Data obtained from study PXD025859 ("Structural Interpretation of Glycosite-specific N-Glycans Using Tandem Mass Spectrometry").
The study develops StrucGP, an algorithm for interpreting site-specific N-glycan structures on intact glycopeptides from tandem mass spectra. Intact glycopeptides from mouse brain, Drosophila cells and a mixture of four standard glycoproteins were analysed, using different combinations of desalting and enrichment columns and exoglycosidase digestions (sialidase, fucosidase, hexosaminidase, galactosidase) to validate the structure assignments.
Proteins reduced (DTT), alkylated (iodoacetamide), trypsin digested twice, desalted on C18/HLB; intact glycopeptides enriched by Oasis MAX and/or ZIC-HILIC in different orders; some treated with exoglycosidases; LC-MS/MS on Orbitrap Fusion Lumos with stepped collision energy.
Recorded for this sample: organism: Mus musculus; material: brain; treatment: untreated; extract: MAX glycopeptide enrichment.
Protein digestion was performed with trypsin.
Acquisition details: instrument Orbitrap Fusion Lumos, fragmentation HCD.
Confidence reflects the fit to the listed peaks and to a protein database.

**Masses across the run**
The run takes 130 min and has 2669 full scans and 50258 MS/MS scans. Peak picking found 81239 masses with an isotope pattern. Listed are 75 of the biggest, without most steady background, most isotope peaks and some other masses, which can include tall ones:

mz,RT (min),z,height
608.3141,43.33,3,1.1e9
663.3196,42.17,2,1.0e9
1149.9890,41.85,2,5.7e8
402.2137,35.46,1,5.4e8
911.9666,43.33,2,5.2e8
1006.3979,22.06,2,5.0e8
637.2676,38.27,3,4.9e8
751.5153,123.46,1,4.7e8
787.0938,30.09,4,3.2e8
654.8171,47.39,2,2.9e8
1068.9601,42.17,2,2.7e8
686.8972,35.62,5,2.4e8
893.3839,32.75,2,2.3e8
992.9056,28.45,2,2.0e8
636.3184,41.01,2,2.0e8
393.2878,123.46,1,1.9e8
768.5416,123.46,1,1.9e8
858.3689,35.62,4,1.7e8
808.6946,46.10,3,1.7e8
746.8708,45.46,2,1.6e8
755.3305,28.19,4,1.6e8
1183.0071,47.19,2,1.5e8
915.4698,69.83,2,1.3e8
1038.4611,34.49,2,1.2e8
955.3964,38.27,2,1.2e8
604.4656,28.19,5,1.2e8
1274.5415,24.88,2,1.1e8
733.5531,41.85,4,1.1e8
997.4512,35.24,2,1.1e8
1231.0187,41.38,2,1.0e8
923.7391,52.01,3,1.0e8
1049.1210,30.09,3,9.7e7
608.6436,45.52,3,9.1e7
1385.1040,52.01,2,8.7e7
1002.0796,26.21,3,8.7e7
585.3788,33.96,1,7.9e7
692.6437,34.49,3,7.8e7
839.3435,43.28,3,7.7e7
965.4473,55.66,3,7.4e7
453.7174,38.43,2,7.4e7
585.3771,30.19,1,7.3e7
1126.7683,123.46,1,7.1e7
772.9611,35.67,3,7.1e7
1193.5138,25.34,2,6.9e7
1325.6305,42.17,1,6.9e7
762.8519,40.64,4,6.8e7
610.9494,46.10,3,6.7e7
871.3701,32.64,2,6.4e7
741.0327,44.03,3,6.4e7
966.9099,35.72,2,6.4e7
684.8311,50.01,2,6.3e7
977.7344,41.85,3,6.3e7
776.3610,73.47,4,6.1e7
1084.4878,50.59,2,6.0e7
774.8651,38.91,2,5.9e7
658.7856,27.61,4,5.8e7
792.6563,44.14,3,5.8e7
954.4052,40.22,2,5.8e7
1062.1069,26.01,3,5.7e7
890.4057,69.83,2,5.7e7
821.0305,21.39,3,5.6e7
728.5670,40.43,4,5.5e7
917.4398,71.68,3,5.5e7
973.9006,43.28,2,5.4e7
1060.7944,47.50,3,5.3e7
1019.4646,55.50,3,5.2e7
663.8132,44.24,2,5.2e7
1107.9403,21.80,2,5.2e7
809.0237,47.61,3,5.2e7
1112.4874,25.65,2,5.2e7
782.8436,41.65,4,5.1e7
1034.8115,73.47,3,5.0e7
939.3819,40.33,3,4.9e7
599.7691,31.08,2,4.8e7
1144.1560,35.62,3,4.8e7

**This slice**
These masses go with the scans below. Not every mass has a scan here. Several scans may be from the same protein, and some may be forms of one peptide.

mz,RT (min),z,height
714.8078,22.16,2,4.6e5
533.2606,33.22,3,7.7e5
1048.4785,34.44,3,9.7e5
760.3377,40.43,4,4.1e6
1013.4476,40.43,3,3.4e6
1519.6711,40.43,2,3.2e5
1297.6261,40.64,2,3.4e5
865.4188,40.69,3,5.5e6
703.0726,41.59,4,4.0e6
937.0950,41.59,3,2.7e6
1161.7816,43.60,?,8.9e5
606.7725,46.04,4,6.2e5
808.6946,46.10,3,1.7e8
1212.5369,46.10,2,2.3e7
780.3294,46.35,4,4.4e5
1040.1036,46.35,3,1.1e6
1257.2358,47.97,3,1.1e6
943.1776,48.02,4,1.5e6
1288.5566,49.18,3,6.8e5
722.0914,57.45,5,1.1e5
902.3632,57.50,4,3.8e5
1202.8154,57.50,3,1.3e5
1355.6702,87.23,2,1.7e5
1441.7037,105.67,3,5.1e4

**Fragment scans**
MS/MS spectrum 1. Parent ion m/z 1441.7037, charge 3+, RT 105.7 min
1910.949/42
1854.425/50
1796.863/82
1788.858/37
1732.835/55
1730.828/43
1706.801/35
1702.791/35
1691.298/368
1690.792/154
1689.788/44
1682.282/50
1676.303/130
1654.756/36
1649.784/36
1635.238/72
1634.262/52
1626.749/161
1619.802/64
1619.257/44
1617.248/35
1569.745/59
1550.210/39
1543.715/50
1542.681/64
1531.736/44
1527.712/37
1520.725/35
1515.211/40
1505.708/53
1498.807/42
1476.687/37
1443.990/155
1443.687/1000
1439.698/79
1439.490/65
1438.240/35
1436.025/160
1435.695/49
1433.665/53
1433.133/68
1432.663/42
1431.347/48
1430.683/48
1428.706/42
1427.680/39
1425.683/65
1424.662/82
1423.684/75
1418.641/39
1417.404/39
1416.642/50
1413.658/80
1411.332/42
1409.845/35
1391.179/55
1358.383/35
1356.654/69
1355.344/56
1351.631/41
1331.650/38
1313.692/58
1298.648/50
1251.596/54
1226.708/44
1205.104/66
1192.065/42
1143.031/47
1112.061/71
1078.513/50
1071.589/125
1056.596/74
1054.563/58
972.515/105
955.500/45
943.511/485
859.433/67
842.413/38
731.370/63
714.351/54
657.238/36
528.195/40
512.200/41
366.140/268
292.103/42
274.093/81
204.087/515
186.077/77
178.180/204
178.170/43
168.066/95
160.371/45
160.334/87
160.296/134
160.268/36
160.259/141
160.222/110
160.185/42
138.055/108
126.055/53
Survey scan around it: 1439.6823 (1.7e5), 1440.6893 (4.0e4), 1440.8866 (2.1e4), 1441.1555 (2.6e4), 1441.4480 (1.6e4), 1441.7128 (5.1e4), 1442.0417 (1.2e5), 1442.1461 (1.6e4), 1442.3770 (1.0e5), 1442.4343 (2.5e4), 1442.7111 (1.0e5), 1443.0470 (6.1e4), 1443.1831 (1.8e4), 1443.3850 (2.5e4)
Top hit: FNAGDLLQIVNQDDANWWQAC(cam)HVEGGSAGLIPSQLLEEK (90%)
Protein: MAGUK p55 subfamily member 2 (Mpp2, Q9WV34)
Annotation: 943.51: y8+; 1056.60: y9+; 1226.71: y11+; 1498.81: y15+; 1112.06: y21++; 1205.10: y22++; 1505.71: y27++; 1569.75: y28++; 1626.75: y29++; 1676.30: y30++; 1732.84: y31++; 1796.86: y32++; 731.37: b7+; 859.43: b8+; 972.52: b9+; 1071.59: b10+; 1313.69: b12+; 1428.71: b13+; 1543.72: b14+; 1634.26: b30++; 1690.79: b31++; 1439.70: y26-NH3++; 714.35: b7-NH3+; 842.41: b8-NH3+; 955.50: b9-NH3+; 1054.56: b10-NH3+; 1432.66: b25-H2O++; 1433.13: b25-NH3++; 1682.28: b31-NH3++; 1730.83: b32-NH3++; 1435.70: prec-H2O+++; 1436.03: prec-NH3+++; 1691.30: b31++ 13C

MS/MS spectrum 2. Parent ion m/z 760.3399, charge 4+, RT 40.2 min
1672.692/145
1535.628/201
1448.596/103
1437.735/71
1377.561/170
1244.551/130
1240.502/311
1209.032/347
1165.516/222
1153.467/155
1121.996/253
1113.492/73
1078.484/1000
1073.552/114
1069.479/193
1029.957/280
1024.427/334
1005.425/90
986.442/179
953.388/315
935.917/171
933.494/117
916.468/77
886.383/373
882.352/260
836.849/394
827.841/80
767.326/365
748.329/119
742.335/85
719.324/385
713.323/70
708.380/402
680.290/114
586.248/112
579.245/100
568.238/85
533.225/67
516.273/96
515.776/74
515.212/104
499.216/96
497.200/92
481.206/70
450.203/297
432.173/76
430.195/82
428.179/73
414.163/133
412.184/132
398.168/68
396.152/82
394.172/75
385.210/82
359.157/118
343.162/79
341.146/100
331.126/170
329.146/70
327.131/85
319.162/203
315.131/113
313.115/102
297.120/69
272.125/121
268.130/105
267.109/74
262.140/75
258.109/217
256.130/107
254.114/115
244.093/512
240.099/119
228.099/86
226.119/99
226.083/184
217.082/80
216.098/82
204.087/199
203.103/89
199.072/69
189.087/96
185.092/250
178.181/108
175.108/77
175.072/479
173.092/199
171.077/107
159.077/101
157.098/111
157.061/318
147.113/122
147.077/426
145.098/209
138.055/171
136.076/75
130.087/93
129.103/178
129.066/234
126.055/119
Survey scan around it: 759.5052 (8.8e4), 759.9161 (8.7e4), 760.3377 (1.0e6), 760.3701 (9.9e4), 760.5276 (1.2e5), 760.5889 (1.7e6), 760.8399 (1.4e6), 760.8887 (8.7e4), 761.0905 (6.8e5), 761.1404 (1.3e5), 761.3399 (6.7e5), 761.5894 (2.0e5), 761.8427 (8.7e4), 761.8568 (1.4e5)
Top hit: SSSSTTASSSPSTVVHSAHSEAADSTEMGDK (99%)
Protein: MAP kinase-activating death domain protein (Madd, A2AGQ4)
Annotation: 147.11: y1+; 262.14: y2+; 319.16: y3+; 450.20: y4+; 579.25: y5+; 680.29: y6+; 767.33: y7+; 882.35: y8+; 953.39: y9+; 1024.43: y10+; 1153.47: y11+; 1240.50: y12+; 1377.56: y13+; 1448.60: y14+; 1535.63: y15+; 1672.69: y16+; 836.85: y16++; 886.38: y17++; 935.92: y18++; 986.44: y19++; 1029.96: y20++; 1078.48: y21++; 719.32: y21+++; 1122.00: y22++; 748.33: y22+++; 1165.52: y23++; 1209.03: y24++; 1244.55: y25++; 175.07: b2+; 129.10: y1-H2O+; 130.09: y1-NH3+; 568.24: y11-H2O++; 827.84: y16-H2O++; 1069.48: y21-H2O++; 1113.49: y22-NH3++; 157.06: b2-H2O+; 244.09: b3-H2O+; 331.13: b4-H2O+; 432.17: b5-H2O+; 533.23: b6-H2O+; 147.08: a2+; 145.10: internal-TA-CO; 157.10: internal-SP-CO; 159.08: internal-AS; 171.08: internal-ST-H2O; 173.09: internal-TA; 175.11: internal-TT-CO; 185.09: internal-SP; 189.09: internal-ST; 199.07: internal-SE-H2O; 203.10: internal-TT; 217.08: internal-SE; 254.11: internal-SSP-H2O; 258.11: internal-AAD; 272.13: internal-SSP; 359.16: internal-SSSP; 385.21: internal-PSTV

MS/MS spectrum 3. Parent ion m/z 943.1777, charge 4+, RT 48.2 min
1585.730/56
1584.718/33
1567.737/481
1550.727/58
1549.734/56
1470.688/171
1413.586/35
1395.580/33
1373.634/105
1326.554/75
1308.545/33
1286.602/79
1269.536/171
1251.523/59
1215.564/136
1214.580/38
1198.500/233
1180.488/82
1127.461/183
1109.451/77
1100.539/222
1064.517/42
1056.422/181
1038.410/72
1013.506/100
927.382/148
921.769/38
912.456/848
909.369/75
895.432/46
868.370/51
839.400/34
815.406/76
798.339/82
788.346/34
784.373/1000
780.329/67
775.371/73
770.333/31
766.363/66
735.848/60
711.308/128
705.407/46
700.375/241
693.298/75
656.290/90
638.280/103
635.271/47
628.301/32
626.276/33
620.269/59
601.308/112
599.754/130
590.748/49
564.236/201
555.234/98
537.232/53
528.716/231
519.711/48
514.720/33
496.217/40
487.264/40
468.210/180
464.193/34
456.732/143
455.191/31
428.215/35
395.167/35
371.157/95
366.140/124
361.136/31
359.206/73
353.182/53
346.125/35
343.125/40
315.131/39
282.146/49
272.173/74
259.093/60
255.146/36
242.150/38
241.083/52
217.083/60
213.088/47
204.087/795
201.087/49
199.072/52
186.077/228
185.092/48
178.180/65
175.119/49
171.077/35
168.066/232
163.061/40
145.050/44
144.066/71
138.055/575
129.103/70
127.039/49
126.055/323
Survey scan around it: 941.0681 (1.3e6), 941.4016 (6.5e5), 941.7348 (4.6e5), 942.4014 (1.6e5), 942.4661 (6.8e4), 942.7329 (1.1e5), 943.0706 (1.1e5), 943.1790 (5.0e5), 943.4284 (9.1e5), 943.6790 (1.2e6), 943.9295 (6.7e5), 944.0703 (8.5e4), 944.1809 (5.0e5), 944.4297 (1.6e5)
Top hit: EGAHTSGASEEAAAGSSESGSTLQPPSADSTPDVNQSPR (99%)
Protein: MAP kinase-activating death domain protein (Madd, A2AGQ4)
Annotation: 175.12: y1+; 272.17: y2+; 359.21: y3+; 487.26: y4+; 601.31: y5+; 700.38: y6+; 815.41: y7+; 912.46: y8+; 456.73: y8++; 1013.51: y9+; 1100.54: y10+; 1215.56: y11+; 1286.60: y12+; 1373.63: y13+; 1470.69: y14+; 735.85: y14++; 1567.74: y15+; 784.37: y15++; 395.17: b4+; 496.22: b5+; 711.31: b8+; 798.34: b9+; 927.38: b10+; 464.19: b10++; 1056.42: b11+; 528.72: b11++; 1127.46: b12+; 564.24: b12++; 1198.50: b13+; 599.75: b13++; 1269.54: b14+; 635.27: b14++; 1326.55: b15+; 1413.59: b16+; 255.15: y2-NH3+; 895.43: y8-NH3+; 1549.73: y15-H2O+; 775.37: y15-H2O++; 839.40: y16-H2O++; 693.30: b8-H2O+; 780.33: b9-H2O+; 909.37: b10-H2O+; 455.19: b10-H2O++; 1038.41: b11-H2O+; 519.71: b11-H2O++; 1109.45: b12-H2O+; 555.23: b12-H2O++; 1180.49: b13-H2O+; 590.75: b13-H2O++; 1251.52: b14-H2O+; 1308.55: b15-H2O+; 1395.58: b16-H2O+; 185.09: internal-PS; 199.07: internal-SE-H2O; 201.09: internal-EA; 213.09: internal-PD; 217.08: internal-SE; 241.08: internal-EE-H2O; 242.15: internal-LQ; 259.09: internal-EE; 282.15: internal-PPS; 346.13: internal-SEE; 353.18: internal-PPSA; 361.14: internal-GSSE; 371.16: internal-PSAD; 468.21: internal-PPSAD; 1550.73: y15-H2O+ 13C

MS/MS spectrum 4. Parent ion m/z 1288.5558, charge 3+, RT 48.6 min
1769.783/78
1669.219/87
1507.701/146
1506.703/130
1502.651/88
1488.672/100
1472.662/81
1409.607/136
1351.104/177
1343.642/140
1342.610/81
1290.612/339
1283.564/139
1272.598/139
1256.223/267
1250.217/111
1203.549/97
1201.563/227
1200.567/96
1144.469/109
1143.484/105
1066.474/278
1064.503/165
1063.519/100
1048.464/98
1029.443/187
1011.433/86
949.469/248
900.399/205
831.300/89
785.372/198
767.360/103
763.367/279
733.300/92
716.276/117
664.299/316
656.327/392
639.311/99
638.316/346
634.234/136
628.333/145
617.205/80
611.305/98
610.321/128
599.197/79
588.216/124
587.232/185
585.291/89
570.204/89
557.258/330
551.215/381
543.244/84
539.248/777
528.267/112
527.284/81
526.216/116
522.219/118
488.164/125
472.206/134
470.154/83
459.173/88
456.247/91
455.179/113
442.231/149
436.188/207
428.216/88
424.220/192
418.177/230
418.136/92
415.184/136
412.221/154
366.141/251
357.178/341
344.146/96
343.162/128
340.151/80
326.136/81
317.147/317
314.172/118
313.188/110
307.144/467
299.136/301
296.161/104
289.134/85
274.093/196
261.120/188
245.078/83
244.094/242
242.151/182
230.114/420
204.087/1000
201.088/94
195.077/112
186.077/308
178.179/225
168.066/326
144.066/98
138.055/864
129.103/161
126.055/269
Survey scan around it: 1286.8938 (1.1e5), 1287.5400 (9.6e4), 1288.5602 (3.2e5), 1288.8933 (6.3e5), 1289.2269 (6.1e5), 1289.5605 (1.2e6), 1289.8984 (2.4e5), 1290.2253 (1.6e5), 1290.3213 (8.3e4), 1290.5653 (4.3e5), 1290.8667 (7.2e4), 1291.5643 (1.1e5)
Top hit: TQSIYDDKN(deam)HRESNSNQC(cam)VY(ph)AAHNSVVIDEC(cam)K selected as M+1 (50%) or TQSIYDDKNHRESNSNQC(cam)VY(ph)AAHN(deam)SVVIDEC(cam)K selected as M+1 (15%) or TQSIYDDKNHRESNS(ph)NQC(cam)VYAAHNSVVIDEC(cam)K selected as M+2 (10%) or TQSIYDDKNHRES(ph)NSNQC(cam)VYAAHNSVVIDEC(cam)K selected as M+2 (10%)
Protein: Excitatory amino acid transporter 2 (Slc1a2, P43006)
Annotation (first sequence): 307.14: y2+; 436.19: y3+; 551.22: y4+; 664.30: y5+; 763.37: y6+; 949.47: y8+; 1063.52: y9+; 1200.57: y10+; 230.11: b2+; 317.15: b3+; 1066.47: b9+; 1488.67: b12+; 129.10: y1-H2O+; 289.13: y2-H2O+; 418.18: y3-H2O+; 299.14: b3-H2O+; 412.22: b4-H2O+; 1048.46: b9-H2O+; 1342.61: b11-NH3+; 522.22: internal-YDDK; 1201.56: y10+ 13C

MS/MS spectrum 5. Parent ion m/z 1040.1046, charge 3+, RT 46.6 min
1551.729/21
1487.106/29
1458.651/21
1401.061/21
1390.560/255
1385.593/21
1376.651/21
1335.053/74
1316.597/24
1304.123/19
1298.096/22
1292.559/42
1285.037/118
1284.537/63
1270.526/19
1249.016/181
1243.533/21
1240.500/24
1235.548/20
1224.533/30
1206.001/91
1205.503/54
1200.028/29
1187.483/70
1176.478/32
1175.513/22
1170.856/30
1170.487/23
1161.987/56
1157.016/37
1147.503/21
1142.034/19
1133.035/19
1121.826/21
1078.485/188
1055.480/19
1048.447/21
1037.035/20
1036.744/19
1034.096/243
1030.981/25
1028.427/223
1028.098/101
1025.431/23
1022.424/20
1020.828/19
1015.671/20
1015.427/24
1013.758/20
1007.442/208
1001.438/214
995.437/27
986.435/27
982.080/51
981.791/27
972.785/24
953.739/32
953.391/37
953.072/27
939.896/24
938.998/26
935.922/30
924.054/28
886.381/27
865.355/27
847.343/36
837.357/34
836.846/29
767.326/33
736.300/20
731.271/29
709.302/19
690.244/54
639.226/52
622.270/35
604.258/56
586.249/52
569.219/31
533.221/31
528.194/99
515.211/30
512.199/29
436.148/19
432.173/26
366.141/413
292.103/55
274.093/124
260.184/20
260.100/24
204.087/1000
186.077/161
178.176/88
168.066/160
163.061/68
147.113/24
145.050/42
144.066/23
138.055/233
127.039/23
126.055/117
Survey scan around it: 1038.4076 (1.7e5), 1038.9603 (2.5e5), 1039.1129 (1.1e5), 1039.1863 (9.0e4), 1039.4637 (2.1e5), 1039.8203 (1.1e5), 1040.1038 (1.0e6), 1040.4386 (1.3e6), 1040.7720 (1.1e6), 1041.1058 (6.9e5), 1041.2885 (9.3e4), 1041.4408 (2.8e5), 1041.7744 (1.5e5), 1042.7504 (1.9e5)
Relative to scan 2, this peptide measures about 79.96 Da heavier. Recurring here: scan 2's y7+, y9+, y12+, y16++, y17++, y18++, y19++ and y21++. Moved by the same mass, divided by the ion's charge: that scan's y22++ to 1161.99, y23++ to 1205.50, y24++ to 1249.02, y25++ to 1284.54.
Top hit: SSSSTTASSS(ph)PSTVVHSAHSEAADSTEMGDK (95%)
Protein: MAP kinase-activating death domain protein (Madd, A2AGQ4)
Annotation: 147.11: y1+; 767.33: y7+; 953.39: y9+; 1240.50: y12+; 836.85: y16++; 886.38: y17++; 935.92: y18++; 986.44: y19++; 1078.49: y21++; 1161.99: y22++; 1205.50: y23++; 1249.02: y24++; 1284.54: y25++; 1385.59: y27++; 953.07: y28+++; 982.08: y29+++; 622.27: b7+; 709.30: b8+; 939.90: b19++; 1176.48: b24++; 1270.53: b26++; 1335.05: b27++; 1200.03: y24-H3PO4++; 1235.55: y25-H3PO4++; 432.17: b5-H2O+; 533.22: b6-H2O+; 604.26: b7-H2O+; 865.36: b10-H3PO4+; 1007.44: prec-H3PO4+++; 1034.10: prec-H2O+++; 1206.00: y23++ 13C; 1285.04: y25++ 13C

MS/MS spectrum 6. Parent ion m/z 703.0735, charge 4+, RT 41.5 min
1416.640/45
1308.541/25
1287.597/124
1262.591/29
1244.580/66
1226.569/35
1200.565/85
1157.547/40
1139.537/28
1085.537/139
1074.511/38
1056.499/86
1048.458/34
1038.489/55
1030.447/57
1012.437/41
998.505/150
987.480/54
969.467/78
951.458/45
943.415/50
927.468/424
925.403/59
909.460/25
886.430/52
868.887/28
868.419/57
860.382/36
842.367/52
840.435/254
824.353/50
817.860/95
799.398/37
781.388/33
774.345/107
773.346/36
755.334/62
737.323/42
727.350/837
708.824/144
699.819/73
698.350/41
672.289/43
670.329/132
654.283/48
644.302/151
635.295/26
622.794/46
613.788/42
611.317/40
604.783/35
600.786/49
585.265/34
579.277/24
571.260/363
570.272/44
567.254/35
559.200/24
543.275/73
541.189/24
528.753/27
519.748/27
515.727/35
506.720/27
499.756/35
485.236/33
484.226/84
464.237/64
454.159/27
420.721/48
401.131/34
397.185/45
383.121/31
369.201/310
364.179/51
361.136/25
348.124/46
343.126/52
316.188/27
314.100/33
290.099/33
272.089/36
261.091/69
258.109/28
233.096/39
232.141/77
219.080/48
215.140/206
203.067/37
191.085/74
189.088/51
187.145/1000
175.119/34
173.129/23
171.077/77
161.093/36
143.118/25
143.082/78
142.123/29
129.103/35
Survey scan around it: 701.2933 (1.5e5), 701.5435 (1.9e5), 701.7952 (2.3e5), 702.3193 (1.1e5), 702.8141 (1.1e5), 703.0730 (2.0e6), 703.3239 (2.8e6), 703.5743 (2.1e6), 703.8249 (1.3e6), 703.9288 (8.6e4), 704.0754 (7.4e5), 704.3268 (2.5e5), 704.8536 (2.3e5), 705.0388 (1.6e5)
Top hit: TITSAHSTSTSTSMESDSASLGVSDHGR (99%)
Protein: Brefeldin A-inhibited guanine nucleotide-exchange protein 3 (Arfgef3, Q3UGY8)
Annotation: 175.12: y1+; 232.14: y2+; 369.20: y3+; 484.23: y4+; 571.26: y5+; 670.33: y6+; 727.35: y7+; 364.18: y7++; 840.44: y8+; 420.72: y8++; 927.47: y9+; 464.24: y9++; 998.51: y10+; 499.76: y10++; 1085.54: y11+; 543.28: y11++; 1200.57: y12+; 600.79: y12++; 1287.60: y13+; 644.30: y13++; 1416.64: y14+; 708.82: y14++; 774.35: y15++; 817.86: y16++; 215.14: b2+; 316.19: b3+; 611.32: b6+; 698.35: b7+; 799.40: b8+; 886.43: b9+; 987.48: b10+; 1074.51: b11+; 1262.59: b13+; 909.46: y9-H2O+; 635.30: y13-H2O++; 699.82: y14-H2O++; 781.39: b8-H2O+; 868.42: b9-H2O+; 969.47: b10-H2O+; 485.24: b10-H2O++; 1056.50: b11-H2O+; 528.75: b11-H2O++; 1157.55: b12-H2O+; 579.28: b12-H2O++; 1244.58: b13-H2O+; 622.79: b13-H2O++; 187.15: a2+; 161.09: internal-TS-CO; 171.08: internal-TS-H2O; 189.09: internal-TS; 191.09: internal-SM-CO; 203.07: internal-SD; 219.08: internal-SM; 233.10: internal-ME-CO; 261.09: internal-ME; 272.09: internal-SDS-H2O; 290.10: internal-SDS; 348.12: internal-SME; 361.14: internal-SDSA; 397.19: internal-TSAH

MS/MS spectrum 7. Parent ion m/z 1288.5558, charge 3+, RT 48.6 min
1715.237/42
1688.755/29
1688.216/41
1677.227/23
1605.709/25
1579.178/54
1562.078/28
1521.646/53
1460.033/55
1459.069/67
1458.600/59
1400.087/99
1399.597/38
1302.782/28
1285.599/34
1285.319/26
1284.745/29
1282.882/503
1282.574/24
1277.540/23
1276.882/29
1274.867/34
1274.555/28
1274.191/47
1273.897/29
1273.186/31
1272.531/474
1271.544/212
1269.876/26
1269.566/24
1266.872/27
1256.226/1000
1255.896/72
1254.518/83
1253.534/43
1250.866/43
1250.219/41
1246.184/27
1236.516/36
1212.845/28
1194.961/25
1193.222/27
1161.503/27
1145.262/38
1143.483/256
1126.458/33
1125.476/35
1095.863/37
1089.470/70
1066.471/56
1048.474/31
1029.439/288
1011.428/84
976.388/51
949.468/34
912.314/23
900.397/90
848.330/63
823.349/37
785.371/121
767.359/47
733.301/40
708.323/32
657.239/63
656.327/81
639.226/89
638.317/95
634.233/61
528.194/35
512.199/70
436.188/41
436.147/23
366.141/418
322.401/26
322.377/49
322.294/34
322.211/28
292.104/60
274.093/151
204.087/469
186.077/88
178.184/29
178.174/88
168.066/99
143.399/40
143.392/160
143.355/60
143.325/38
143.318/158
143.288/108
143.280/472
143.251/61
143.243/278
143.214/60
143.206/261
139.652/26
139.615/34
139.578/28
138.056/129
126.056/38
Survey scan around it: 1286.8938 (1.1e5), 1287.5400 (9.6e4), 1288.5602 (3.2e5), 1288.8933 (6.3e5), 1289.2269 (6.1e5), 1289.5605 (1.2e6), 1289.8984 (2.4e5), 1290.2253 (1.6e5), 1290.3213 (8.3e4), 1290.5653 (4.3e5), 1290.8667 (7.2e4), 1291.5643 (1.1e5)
Top hit: TQSIYDDKNHRESNSNQC(cam)VYAAHN(deam)S(ph)VVIDEC(cam)K selected as M+1 (25%) or TQSIYDDKNHRESNSNQC(cam)VYAAHNS(ph)VVIDEC(cam)K selected as M+2 (10%) or TQSIYDDKN(deam)HRESNSNQC(cam)VYAAHNS(ph)VVIDEC(cam)K selected as M+1 (5%) or anything else (60%)
Protein: Excitatory amino acid transporter 2 (Slc1a2, P43006), if the peptide is right
Annotation (first sequence): 436.19: y3+; 1029.44: y8+; 1399.60: y23++; 708.32: b6+; 823.35: b7+; 1688.76: b14+; 1089.47: b18++; 1011.43: y8-H2O+; 1126.46: y9-H2O+; 1282.57: b22-H2O++; 1400.09: y23++ 13C

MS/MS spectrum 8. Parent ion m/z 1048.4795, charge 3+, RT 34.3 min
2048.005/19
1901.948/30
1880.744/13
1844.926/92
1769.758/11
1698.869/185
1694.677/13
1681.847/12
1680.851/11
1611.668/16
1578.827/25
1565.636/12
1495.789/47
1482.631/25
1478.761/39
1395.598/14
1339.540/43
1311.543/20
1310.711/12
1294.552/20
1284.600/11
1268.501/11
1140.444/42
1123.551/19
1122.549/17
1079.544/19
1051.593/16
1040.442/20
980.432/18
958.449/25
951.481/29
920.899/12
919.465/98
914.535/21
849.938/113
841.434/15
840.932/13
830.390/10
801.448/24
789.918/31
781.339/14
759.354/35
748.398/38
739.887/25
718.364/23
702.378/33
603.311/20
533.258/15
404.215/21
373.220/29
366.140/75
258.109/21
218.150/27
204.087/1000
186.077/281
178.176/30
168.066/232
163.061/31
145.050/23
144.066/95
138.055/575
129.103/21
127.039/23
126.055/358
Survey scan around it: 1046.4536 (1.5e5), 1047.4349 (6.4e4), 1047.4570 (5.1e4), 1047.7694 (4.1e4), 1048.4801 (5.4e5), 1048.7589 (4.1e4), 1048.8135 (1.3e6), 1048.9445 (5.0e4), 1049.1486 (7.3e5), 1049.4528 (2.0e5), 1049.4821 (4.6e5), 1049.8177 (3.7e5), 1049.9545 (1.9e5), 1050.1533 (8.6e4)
Top hit: ANGTTHLVVTEPTR carrying about 1648 Da of N-glycan of unsettled composition (90%)
Protein: Contactin-3 (Cntn3, Q07409)
Annotation: 373.22: y3+; 603.31: y5+; 702.38: y6+; 801.45: y7+; 914.54: y8+; 1051.59: y9+; 1310.71: y12+; 138.06: HexNAc fragment; 144.07: HexNAc fragment; 168.07: HexNAc-2H2O; 186.08: HexNAc-H2O; 204.09: HexNAc; 366.14: HexHexNAc; 748.40: Y0++; 849.94: Y1++; 951.48: Y2++; 1495.79: Y0+; 1698.87: Y1+; 1844.93: Y1+Fuc+; 1901.95: Y2+; 2048.01: Y2+Fuc+

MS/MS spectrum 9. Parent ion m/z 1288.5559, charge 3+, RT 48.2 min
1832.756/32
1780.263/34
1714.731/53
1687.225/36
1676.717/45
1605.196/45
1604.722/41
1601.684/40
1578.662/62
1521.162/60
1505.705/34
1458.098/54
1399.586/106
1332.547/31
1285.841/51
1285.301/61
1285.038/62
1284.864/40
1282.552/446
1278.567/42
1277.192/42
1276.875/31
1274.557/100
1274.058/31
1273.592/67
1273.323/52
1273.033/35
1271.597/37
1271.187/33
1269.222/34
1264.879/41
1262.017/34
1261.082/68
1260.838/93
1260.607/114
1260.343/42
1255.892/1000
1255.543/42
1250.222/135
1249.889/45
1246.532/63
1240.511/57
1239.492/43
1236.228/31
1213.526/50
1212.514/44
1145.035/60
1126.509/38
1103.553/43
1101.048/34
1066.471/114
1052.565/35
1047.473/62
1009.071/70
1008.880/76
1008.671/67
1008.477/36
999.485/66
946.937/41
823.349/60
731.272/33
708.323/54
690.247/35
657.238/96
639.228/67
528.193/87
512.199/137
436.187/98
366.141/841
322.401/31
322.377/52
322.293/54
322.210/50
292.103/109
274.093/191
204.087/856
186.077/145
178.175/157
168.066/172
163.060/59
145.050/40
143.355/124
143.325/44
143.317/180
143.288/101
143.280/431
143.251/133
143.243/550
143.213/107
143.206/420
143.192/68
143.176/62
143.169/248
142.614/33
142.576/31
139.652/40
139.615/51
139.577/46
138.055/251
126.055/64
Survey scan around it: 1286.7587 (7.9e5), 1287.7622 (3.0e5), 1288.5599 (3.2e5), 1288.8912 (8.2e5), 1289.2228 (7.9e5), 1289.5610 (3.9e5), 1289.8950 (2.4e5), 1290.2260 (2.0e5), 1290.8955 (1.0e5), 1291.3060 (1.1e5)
Top hit: T(ph)QSIYDDKNHRESNSN(deam)QC(cam)VYAAHNSVVIDEC(cam)K selected as M+1 (10%) or T(ph)QSIYDDKN(deam)HRESNSNQC(cam)VYAAHNSVVIDEC(cam)K selected as M+1 (5%) or T(ph)QSIYDDKNHRESNSNQC(cam)VYAAHNSVVIDEC(cam)K selected as M+2 (5%) or T(ph)QSIYDDKNHRESN(deam)SNQC(cam)VYAAHNSVVIDEC(cam)K selected as M+1 (5%) or anything else (75%)
Protein: Excitatory amino acid transporter 2 (Slc1a2, P43006), if the peptide is right
Annotation (first sequence): 436.19: y3+; 1271.60: y11+; 1505.71: y13+; 946.94: y16++; 1047.47: b9-H3PO4+; 1255.54: prec-H3PO4+++; 1282.55: prec-NH3+++

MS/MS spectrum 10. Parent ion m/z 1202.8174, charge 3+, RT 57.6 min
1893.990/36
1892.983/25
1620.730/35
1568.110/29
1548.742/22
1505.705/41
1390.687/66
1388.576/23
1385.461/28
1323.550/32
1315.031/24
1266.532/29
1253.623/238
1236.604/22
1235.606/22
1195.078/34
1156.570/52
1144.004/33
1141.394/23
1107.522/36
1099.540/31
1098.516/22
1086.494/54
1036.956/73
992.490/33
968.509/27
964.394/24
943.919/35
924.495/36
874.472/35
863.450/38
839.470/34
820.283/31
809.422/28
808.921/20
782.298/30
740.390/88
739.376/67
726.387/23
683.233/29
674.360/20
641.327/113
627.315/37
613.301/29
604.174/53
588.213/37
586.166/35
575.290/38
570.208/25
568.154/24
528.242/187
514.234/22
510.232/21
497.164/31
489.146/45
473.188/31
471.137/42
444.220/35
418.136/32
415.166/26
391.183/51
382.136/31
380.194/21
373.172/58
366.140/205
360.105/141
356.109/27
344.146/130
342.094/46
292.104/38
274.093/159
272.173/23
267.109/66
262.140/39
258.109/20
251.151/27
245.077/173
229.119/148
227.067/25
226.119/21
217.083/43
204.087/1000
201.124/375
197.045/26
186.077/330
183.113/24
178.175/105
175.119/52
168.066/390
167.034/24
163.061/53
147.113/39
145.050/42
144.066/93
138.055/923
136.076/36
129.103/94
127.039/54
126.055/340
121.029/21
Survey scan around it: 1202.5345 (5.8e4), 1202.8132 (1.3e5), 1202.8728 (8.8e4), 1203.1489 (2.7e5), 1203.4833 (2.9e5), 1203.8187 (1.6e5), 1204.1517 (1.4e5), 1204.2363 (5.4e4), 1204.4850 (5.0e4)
Top hit: DLDEDEDEDEDDVGEHEDDHPGMEVVLHEDK (99%)
Protein: 116 kDa U5 small nuclear ribonucleoprotein component (Eftud2, O08810)
Annotation: 147.11: y1+; 262.14: y2+; 391.18: y3+; 528.24: y4+; 641.33: y5+; 740.39: y6+; 839.47: y7+; 968.51: y8+; 1099.54: y9+; 1156.57: y10+; 1253.62: y11+; 627.32: y11++; 1390.69: y12+; 1505.71: y13+; 1620.73: y14+; 943.92: y16++; 1036.96: y18++; 1086.49: y19++; 1144.00: y20++; 1323.55: y23++; 229.12: b2+; 344.15: b3+; 473.19: b4+; 588.21: b5+; 129.10: y1-H2O+; 373.17: y3-H2O+; 510.23: y4-H2O+; 1235.61: y11-H2O+; 1236.60: y11-NH3+; 1315.03: y23-NH3++; 570.21: b5-H2O+; 201.12: a2+; 342.09: internal-DED-H2O; 360.11: internal-DED; 380.19: internal-LHE; 382.14: internal-HED; 415.17: internal-PGME; 489.15: internal-DEDE; 497.16: internal-HEDD; 514.23: internal-PGMEV; 613.30: internal-PGMEVV

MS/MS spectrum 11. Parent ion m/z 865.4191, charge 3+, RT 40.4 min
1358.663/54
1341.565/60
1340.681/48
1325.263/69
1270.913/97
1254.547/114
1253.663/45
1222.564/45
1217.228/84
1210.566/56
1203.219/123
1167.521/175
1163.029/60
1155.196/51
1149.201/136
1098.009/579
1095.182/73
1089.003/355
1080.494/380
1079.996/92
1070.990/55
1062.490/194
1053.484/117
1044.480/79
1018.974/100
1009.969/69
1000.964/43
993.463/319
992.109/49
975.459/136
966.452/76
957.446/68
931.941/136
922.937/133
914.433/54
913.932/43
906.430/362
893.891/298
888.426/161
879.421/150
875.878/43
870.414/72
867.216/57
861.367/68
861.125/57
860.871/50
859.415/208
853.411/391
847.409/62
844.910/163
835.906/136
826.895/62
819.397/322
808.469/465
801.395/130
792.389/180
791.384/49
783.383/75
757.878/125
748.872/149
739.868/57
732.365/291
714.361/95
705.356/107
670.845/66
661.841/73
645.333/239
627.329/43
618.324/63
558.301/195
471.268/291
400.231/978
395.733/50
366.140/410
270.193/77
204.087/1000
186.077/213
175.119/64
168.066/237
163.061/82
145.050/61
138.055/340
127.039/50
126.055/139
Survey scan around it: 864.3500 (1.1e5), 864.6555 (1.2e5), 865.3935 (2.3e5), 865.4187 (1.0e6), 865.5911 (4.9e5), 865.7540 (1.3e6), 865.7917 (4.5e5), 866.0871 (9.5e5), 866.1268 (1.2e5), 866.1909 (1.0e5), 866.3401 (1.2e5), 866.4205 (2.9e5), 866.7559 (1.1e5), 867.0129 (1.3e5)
Top hit: RLPSGPSLPSSSSSSSSSSSSSSAPQR (90%)
Annotation: 175.12: y1+; 400.23: y3+; 471.27: y4+; 558.30: y5+; 645.33: y6+; 732.37: y7+; 819.40: y8+; 906.43: y9+; 993.46: y10+; 1080.49: y11+; 1167.52: y12+; 1254.55: y13+; 893.89: y19++; 1070.99: y23++; 1163.03: y25++; 270.19: b2+; 808.47: b8+; 627.33: b13++; 1340.68: b14+; 670.85: b14++; 714.36: b15++; 757.88: b16++; 801.40: b17++; 844.91: b18++; 888.43: b19++; 931.94: b20++; 975.46: b21++; 1018.97: b22++; 1062.49: b23++; 1098.01: b24++; 1210.57: b26++; 395.73: b8-H2O++; 618.32: b13-H2O++; 661.84: b14-H2O++; 705.36: b15-H2O++; 748.87: b16-H2O++; 792.39: b17-H2O++; 835.91: b18-H2O++; 879.42: b19-H2O++; 922.94: b20-H2O++; 966.45: b21-H2O++; 1009.97: b22-H2O++; 1053.48: b23-H2O++; 1089.00: b24-H2O++; 859.42: prec-H2O+++

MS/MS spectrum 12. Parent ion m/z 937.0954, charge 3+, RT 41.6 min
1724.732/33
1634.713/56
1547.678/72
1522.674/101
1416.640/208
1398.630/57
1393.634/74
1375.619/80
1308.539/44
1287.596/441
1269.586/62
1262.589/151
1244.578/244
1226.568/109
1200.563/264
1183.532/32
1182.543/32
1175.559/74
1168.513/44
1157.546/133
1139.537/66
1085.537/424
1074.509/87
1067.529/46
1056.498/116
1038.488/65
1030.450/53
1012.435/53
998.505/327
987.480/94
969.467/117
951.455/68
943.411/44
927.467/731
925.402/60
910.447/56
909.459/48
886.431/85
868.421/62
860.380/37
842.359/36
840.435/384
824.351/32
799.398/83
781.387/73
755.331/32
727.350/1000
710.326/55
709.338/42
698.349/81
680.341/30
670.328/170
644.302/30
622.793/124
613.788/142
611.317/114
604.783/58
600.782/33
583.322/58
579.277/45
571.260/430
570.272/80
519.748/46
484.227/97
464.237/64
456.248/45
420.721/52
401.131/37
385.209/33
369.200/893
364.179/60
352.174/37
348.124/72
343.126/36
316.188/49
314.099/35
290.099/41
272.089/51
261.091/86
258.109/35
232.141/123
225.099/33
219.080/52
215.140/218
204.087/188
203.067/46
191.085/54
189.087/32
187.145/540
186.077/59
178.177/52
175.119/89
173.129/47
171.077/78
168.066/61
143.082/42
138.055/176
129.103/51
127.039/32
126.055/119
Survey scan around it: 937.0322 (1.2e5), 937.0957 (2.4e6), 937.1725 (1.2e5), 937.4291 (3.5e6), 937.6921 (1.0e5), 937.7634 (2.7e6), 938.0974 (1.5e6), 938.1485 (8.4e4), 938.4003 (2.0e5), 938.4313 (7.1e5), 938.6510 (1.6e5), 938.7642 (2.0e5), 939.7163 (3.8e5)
Same neutral mass as scan 6, in a different charge state and at about the same time. Shared peaks include scan 6's y9++, y10+, y11+, y12+, y12++, y13+, y13++ and y14+.
Top hit: TITSAHSTSTSTSMESDSASLGVSDHGR (99%)
Protein: Brefeldin A-inhibited guanine nucleotide-exchange protein 3 (Arfgef3, Q3UGY8)
Annotation: 175.12: y1+; 232.14: y2+; 369.20: y3+; 484.23: y4+; 571.26: y5+; 670.33: y6+; 727.35: y7+; 364.18: y7++; 840.44: y8+; 420.72: y8++; 927.47: y9+; 464.24: y9++; 998.51: y10+; 1085.54: y11+; 1200.56: y12+; 600.78: y12++; 1287.60: y13+; 644.30: y13++; 1416.64: y14+; 1547.68: y15+; 1634.71: y16+; 1168.51: y23++; 215.14: b2+; 316.19: b3+; 611.32: b6+; 698.35: b7+; 799.40: b8+; 886.43: b9+; 987.48: b10+; 1074.51: b11+; 1175.56: b12+; 1262.59: b13+; 1393.63: b14+; 1522.67: b15+; 1724.73: b17+; 352.17: y3-NH3+; 709.34: y7-H2O+; 710.33: y7-NH3+; 909.46: y9-H2O+; 910.45: y9-NH3+; 1067.53: y11-H2O+; 1182.54: y12-H2O+; 1183.53: y12-NH3+; 1269.59: y13-H2O+; 1398.63: y14-H2O+; 385.21: b4-H2O+; 456.25: b5-H2O+; 680.34: b7-H2O+; 781.39: b8-H2O+; 868.42: b9-H2O+; 969.47: b10-H2O+; 1056.50: b11-H2O+; 1157.55: b12-H2O+; 579.28: b12-H2O++; 1244.58: b13-H2O+; 622.79: b13-H2O++; 1375.62: b14-H2O+; 187.15: a2+; 583.32: a6+; 171.08: internal-TS-H2O; 189.09: internal-TS; 191.09: internal-SM-CO; 203.07: internal-SD; 219.08: internal-SM; 225.10: internal-HS; 261.09: internal-ME; 272.09: internal-SDS-H2O; 290.10: internal-SDS; 348.12: internal-SME

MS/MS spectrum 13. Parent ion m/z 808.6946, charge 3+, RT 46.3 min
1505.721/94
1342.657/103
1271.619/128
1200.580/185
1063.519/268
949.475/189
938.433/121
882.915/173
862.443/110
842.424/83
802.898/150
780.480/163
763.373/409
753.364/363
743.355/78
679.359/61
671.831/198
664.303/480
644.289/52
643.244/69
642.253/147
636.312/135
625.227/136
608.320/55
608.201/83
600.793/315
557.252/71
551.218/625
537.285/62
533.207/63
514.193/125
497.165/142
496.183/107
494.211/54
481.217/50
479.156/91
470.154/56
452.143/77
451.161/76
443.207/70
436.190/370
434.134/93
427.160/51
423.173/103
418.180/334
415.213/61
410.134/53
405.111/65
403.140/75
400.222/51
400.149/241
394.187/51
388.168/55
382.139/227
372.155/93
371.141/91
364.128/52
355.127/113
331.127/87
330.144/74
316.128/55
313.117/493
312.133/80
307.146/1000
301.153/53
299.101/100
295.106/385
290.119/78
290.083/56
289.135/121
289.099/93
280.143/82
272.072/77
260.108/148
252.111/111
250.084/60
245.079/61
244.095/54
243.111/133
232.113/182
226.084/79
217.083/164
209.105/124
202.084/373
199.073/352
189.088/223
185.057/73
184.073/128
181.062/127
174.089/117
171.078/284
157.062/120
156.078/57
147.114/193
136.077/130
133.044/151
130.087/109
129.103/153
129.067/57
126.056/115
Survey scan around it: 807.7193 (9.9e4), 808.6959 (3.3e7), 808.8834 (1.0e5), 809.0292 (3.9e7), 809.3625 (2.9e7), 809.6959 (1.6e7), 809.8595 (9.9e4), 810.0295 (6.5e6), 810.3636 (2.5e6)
Top hit: ESNSNQC(cam)VYAAHNSVVIDEC(cam)K (98%)
Protein: Excitatory amino acid transporter 2 (Slc1a2, P43006)
Annotation: 147.11: y1+; 307.15: y2+; 436.19: y3+; 551.22: y4+; 664.30: y5+; 763.37: y6+; 862.44: y7+; 949.48: y8+; 1063.52: y9+; 1200.58: y10+; 600.79: y10++; 1271.62: y11+; 636.31: y11++; 1342.66: y12+; 671.83: y12++; 1505.72: y13+; 753.36: y13++; 802.90: y14++; 882.92: y15++; 217.08: b2+; 331.13: b3+; 129.10: y1-H2O+; 130.09: y1-NH3+; 289.14: y2-H2O+; 290.12: y2-NH3+; 418.18: y3-H2O+; 533.21: y4-H2O+; 938.43: y16-NH3++; 199.07: b2-H2O+; 313.12: b3-H2O+; 400.15: b4-H2O+; 514.19: b5-H2O+; 642.25: b6-H2O+; 643.24: b6-NH3+; 189.09: a2+; 174.09: internal-SN-CO; 184.07: internal-SN-H2O; 202.08: internal-SN; 209.11: internal-AH; 232.11: internal-C(cam)V-CO; 243.11: internal-NQ; 245.08: internal-DE; 252.11: internal-HN; 260.11: internal-C(cam)V; 272.07: internal-EC(cam)-H2O; 280.14: internal-AAH; 289.10: internal-QC(cam); 290.08: internal-EC(cam); 301.15: internal-NSV; 312.13: internal-SNQ-H2O; 316.13: internal-NSN; 330.14: internal-SNQ; 388.17: internal-QC(cam)V; 394.19: internal-AAHN; 400.22: internal-NSVV; 403.14: internal-NQC(cam); 405.11: internal-DEC(cam); 423.17: internal-C(cam)VY; 443.21: internal-YAAH; 494.21: internal-C(cam)VYA; 133.04: imm(C(cam)); 136.08: imm(Y)

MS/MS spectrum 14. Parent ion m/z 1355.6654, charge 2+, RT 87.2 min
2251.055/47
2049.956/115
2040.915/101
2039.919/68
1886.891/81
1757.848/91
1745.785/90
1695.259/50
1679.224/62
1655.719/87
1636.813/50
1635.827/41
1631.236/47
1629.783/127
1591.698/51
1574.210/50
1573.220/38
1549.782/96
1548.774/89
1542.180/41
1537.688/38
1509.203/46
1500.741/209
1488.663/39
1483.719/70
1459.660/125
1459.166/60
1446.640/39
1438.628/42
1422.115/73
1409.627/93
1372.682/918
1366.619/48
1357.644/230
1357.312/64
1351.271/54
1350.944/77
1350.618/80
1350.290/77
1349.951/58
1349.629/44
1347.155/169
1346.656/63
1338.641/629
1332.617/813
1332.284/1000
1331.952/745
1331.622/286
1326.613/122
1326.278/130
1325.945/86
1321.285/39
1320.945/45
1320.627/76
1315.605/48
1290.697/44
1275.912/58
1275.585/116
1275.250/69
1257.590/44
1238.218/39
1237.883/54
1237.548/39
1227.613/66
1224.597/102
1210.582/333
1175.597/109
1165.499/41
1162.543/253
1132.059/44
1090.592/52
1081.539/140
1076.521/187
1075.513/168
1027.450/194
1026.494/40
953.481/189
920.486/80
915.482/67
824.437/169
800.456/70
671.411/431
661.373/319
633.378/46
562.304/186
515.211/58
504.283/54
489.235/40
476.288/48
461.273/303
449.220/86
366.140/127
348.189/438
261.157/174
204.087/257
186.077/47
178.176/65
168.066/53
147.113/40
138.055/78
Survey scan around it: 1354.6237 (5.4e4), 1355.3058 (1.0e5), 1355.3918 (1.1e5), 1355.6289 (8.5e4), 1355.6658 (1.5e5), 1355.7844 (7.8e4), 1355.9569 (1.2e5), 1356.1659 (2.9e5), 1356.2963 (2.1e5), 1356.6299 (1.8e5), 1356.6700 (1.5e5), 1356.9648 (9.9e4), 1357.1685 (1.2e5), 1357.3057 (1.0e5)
Top hit: YVWLVYEQEQPLSC(cam)DEPILSNK (99%)
Protein: Phosphatidylethanolamine-binding protein 1 (Pebp1, P70296)
Annotation: 147.11: y1+; 261.16: y2+; 348.19: y3+; 461.27: y4+; 671.41: y6+; 800.46: y7+; 915.48: y8+; 1075.51: y9+; 1162.54: y10+; 1372.68: y12+; 1500.74: y13+; 1629.78: y14+; 1757.85: y15+; 1886.89: y16+; 2049.96: y17+; 1224.60: y20++; 449.22: b3+; 562.30: b4+; 661.37: b5+; 824.44: b6+; 953.48: b7+; 1081.54: b8+; 1210.58: b9+; 1338.64: b10+; 1548.77: b12+; 2039.92: b16+; 1483.72: y13-NH3+; 1320.63: b10-H2O+; 633.38: a5+; 1346.66: prec-H2O++; 1347.16: prec-NH3++; 515.21: internal-EQEQ; 1076.52: y9+ 13C; 1549.78: b12+ 13C; 2040.92: b16+ 13C

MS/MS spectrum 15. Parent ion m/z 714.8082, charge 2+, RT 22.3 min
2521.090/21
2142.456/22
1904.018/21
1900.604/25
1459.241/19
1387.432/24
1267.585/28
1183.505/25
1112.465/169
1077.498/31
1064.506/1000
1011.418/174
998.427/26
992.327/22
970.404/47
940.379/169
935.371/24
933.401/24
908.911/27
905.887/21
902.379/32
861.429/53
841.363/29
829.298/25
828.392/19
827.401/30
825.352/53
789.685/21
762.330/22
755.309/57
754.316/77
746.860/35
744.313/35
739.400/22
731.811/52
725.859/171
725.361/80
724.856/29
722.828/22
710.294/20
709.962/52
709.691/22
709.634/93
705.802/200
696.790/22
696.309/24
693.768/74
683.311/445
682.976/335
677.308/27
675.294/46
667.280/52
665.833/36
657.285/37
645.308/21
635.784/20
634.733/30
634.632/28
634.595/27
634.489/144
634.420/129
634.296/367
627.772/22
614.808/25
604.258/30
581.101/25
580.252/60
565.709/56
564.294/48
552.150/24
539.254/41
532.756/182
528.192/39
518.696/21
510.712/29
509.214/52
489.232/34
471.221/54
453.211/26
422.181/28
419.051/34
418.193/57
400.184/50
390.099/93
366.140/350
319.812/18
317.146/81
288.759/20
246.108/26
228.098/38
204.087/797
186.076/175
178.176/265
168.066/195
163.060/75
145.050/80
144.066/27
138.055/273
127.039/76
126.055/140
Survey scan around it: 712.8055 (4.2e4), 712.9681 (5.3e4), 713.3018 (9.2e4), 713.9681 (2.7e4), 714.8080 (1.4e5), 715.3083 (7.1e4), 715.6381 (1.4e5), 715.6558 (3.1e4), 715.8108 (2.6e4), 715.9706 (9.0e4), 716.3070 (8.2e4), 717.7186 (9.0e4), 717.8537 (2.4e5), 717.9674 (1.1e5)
Top hit: SSAATAN(deam)ASSASC(cam)SR (99%)
Protein: Cytoskeleton-associated protein 4 (Ckap4, Q8BMK4)
Annotation: 422.18: y3+; 509.21: y4+; 580.25: y5+; 667.28: y6+; 754.32: y7+; 825.35: y8+; 940.38: y9+; 1011.42: y10+; 1112.47: y11+; 1183.51: y12+; 627.77: y13++; 246.11: b3+; 317.15: b4+; 418.19: b5+; 489.23: b6+; 604.26: b7+; 675.29: b8+; 762.33: b9+; 228.10: b3-H2O+; 400.18: b5-H2O+; 471.22: b6-H2O+; 657.29: b8-H2O+; 744.31: b9-H2O+; 902.38: b11-H2O+; 705.80: prec-H2O++

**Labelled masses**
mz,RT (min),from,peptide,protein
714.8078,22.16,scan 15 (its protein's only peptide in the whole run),SSAATAN(deam)ASSASC(cam)SR,Ckap4 (rests on one peptide)
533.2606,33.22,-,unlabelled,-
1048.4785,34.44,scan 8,ANGTTHLVVTEPTR carrying about 1648 Da of N-glycan of unsettled composition,Cntn3
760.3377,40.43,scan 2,SSSSTTASSSPSTVVHSAHSEAADSTEMGDK,Madd
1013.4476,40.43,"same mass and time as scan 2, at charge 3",SSSSTTASSSPSTVVHSAHSEAADSTEMGDK,Madd
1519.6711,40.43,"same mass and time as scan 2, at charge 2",SSSSTTASSSPSTVVHSAHSEAADSTEMGDK,Madd
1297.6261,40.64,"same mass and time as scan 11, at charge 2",RLPSGPSLPSSSSSSSSSSSSSSAPQR,-
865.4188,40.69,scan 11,RLPSGPSLPSSSSSSSSSSSSSSAPQR,-
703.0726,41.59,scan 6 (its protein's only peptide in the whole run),TITSAHSTSTSTSMESDSASLGVSDHGR,Arfgef3 (rests on one peptide)
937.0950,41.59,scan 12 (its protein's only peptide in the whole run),TITSAHSTSTSTSMESDSASLGVSDHGR,Arfgef3 (rests on one peptide)
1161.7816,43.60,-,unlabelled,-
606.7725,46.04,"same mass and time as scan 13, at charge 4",ESNSNQC(cam)VYAAHNSVVIDEC(cam)K,Slc1a2
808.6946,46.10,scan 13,ESNSNQC(cam)VYAAHNSVVIDEC(cam)K,Slc1a2
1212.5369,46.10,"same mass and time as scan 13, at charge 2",ESNSNQC(cam)VYAAHNSVVIDEC(cam)K,Slc1a2
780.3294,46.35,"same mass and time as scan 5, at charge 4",SSSSTTASSS(ph)PSTVVHSAHSEAADSTEMGDK,Madd
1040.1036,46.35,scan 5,SSSSTTASSS(ph)PSTVVHSAHSEAADSTEMGDK,Madd
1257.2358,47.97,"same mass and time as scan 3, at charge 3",EGAHTSGASEEAAAGSSESGSTLQPPSADSTPDVNQSPR,Madd
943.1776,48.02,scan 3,EGAHTSGASEEAAAGSSESGSTLQPPSADSTPDVNQSPR,Madd
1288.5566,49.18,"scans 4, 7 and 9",TQSIYDDKN(deam)HRESNSNQC(cam)VY(ph)AAHNSVVIDEC(cam)K selected as M+1 (modification uncertain),Slc1a2
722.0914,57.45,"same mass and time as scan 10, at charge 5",DLDEDEDEDEDDVGEHEDDHPGMEVVLHEDK,Eftud2
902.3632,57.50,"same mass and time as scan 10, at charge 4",DLDEDEDEDEDDVGEHEDDHPGMEVVLHEDK,Eftud2
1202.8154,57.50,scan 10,DLDEDEDEDEDDVGEHEDDHPGMEVVLHEDK,Eftud2
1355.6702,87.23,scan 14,YVWLVYEQEQPLSC(cam)DEPILSNK,Pebp1
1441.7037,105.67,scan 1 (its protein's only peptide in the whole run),FNAGDLLQIVNQDDANWWQAC(cam)HVEGGSAGLIPSQLLEEK,Mpp2 (rests on one peptide)

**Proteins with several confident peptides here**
- Scans 2, 3 and 5: 2 peptides of MAP kinase-activating death domain protein (Madd, A2AGQ4). These scans cover residues 119-157 and 699-729 of its 1632 residues.
- Scans 4 and 13: 2 peptides of Excitatory amino acid transporter 2 (Slc1a2, P43006). These scans cover residues 518-549 of its 572 residues. Scans 7 and 9 may belong here too.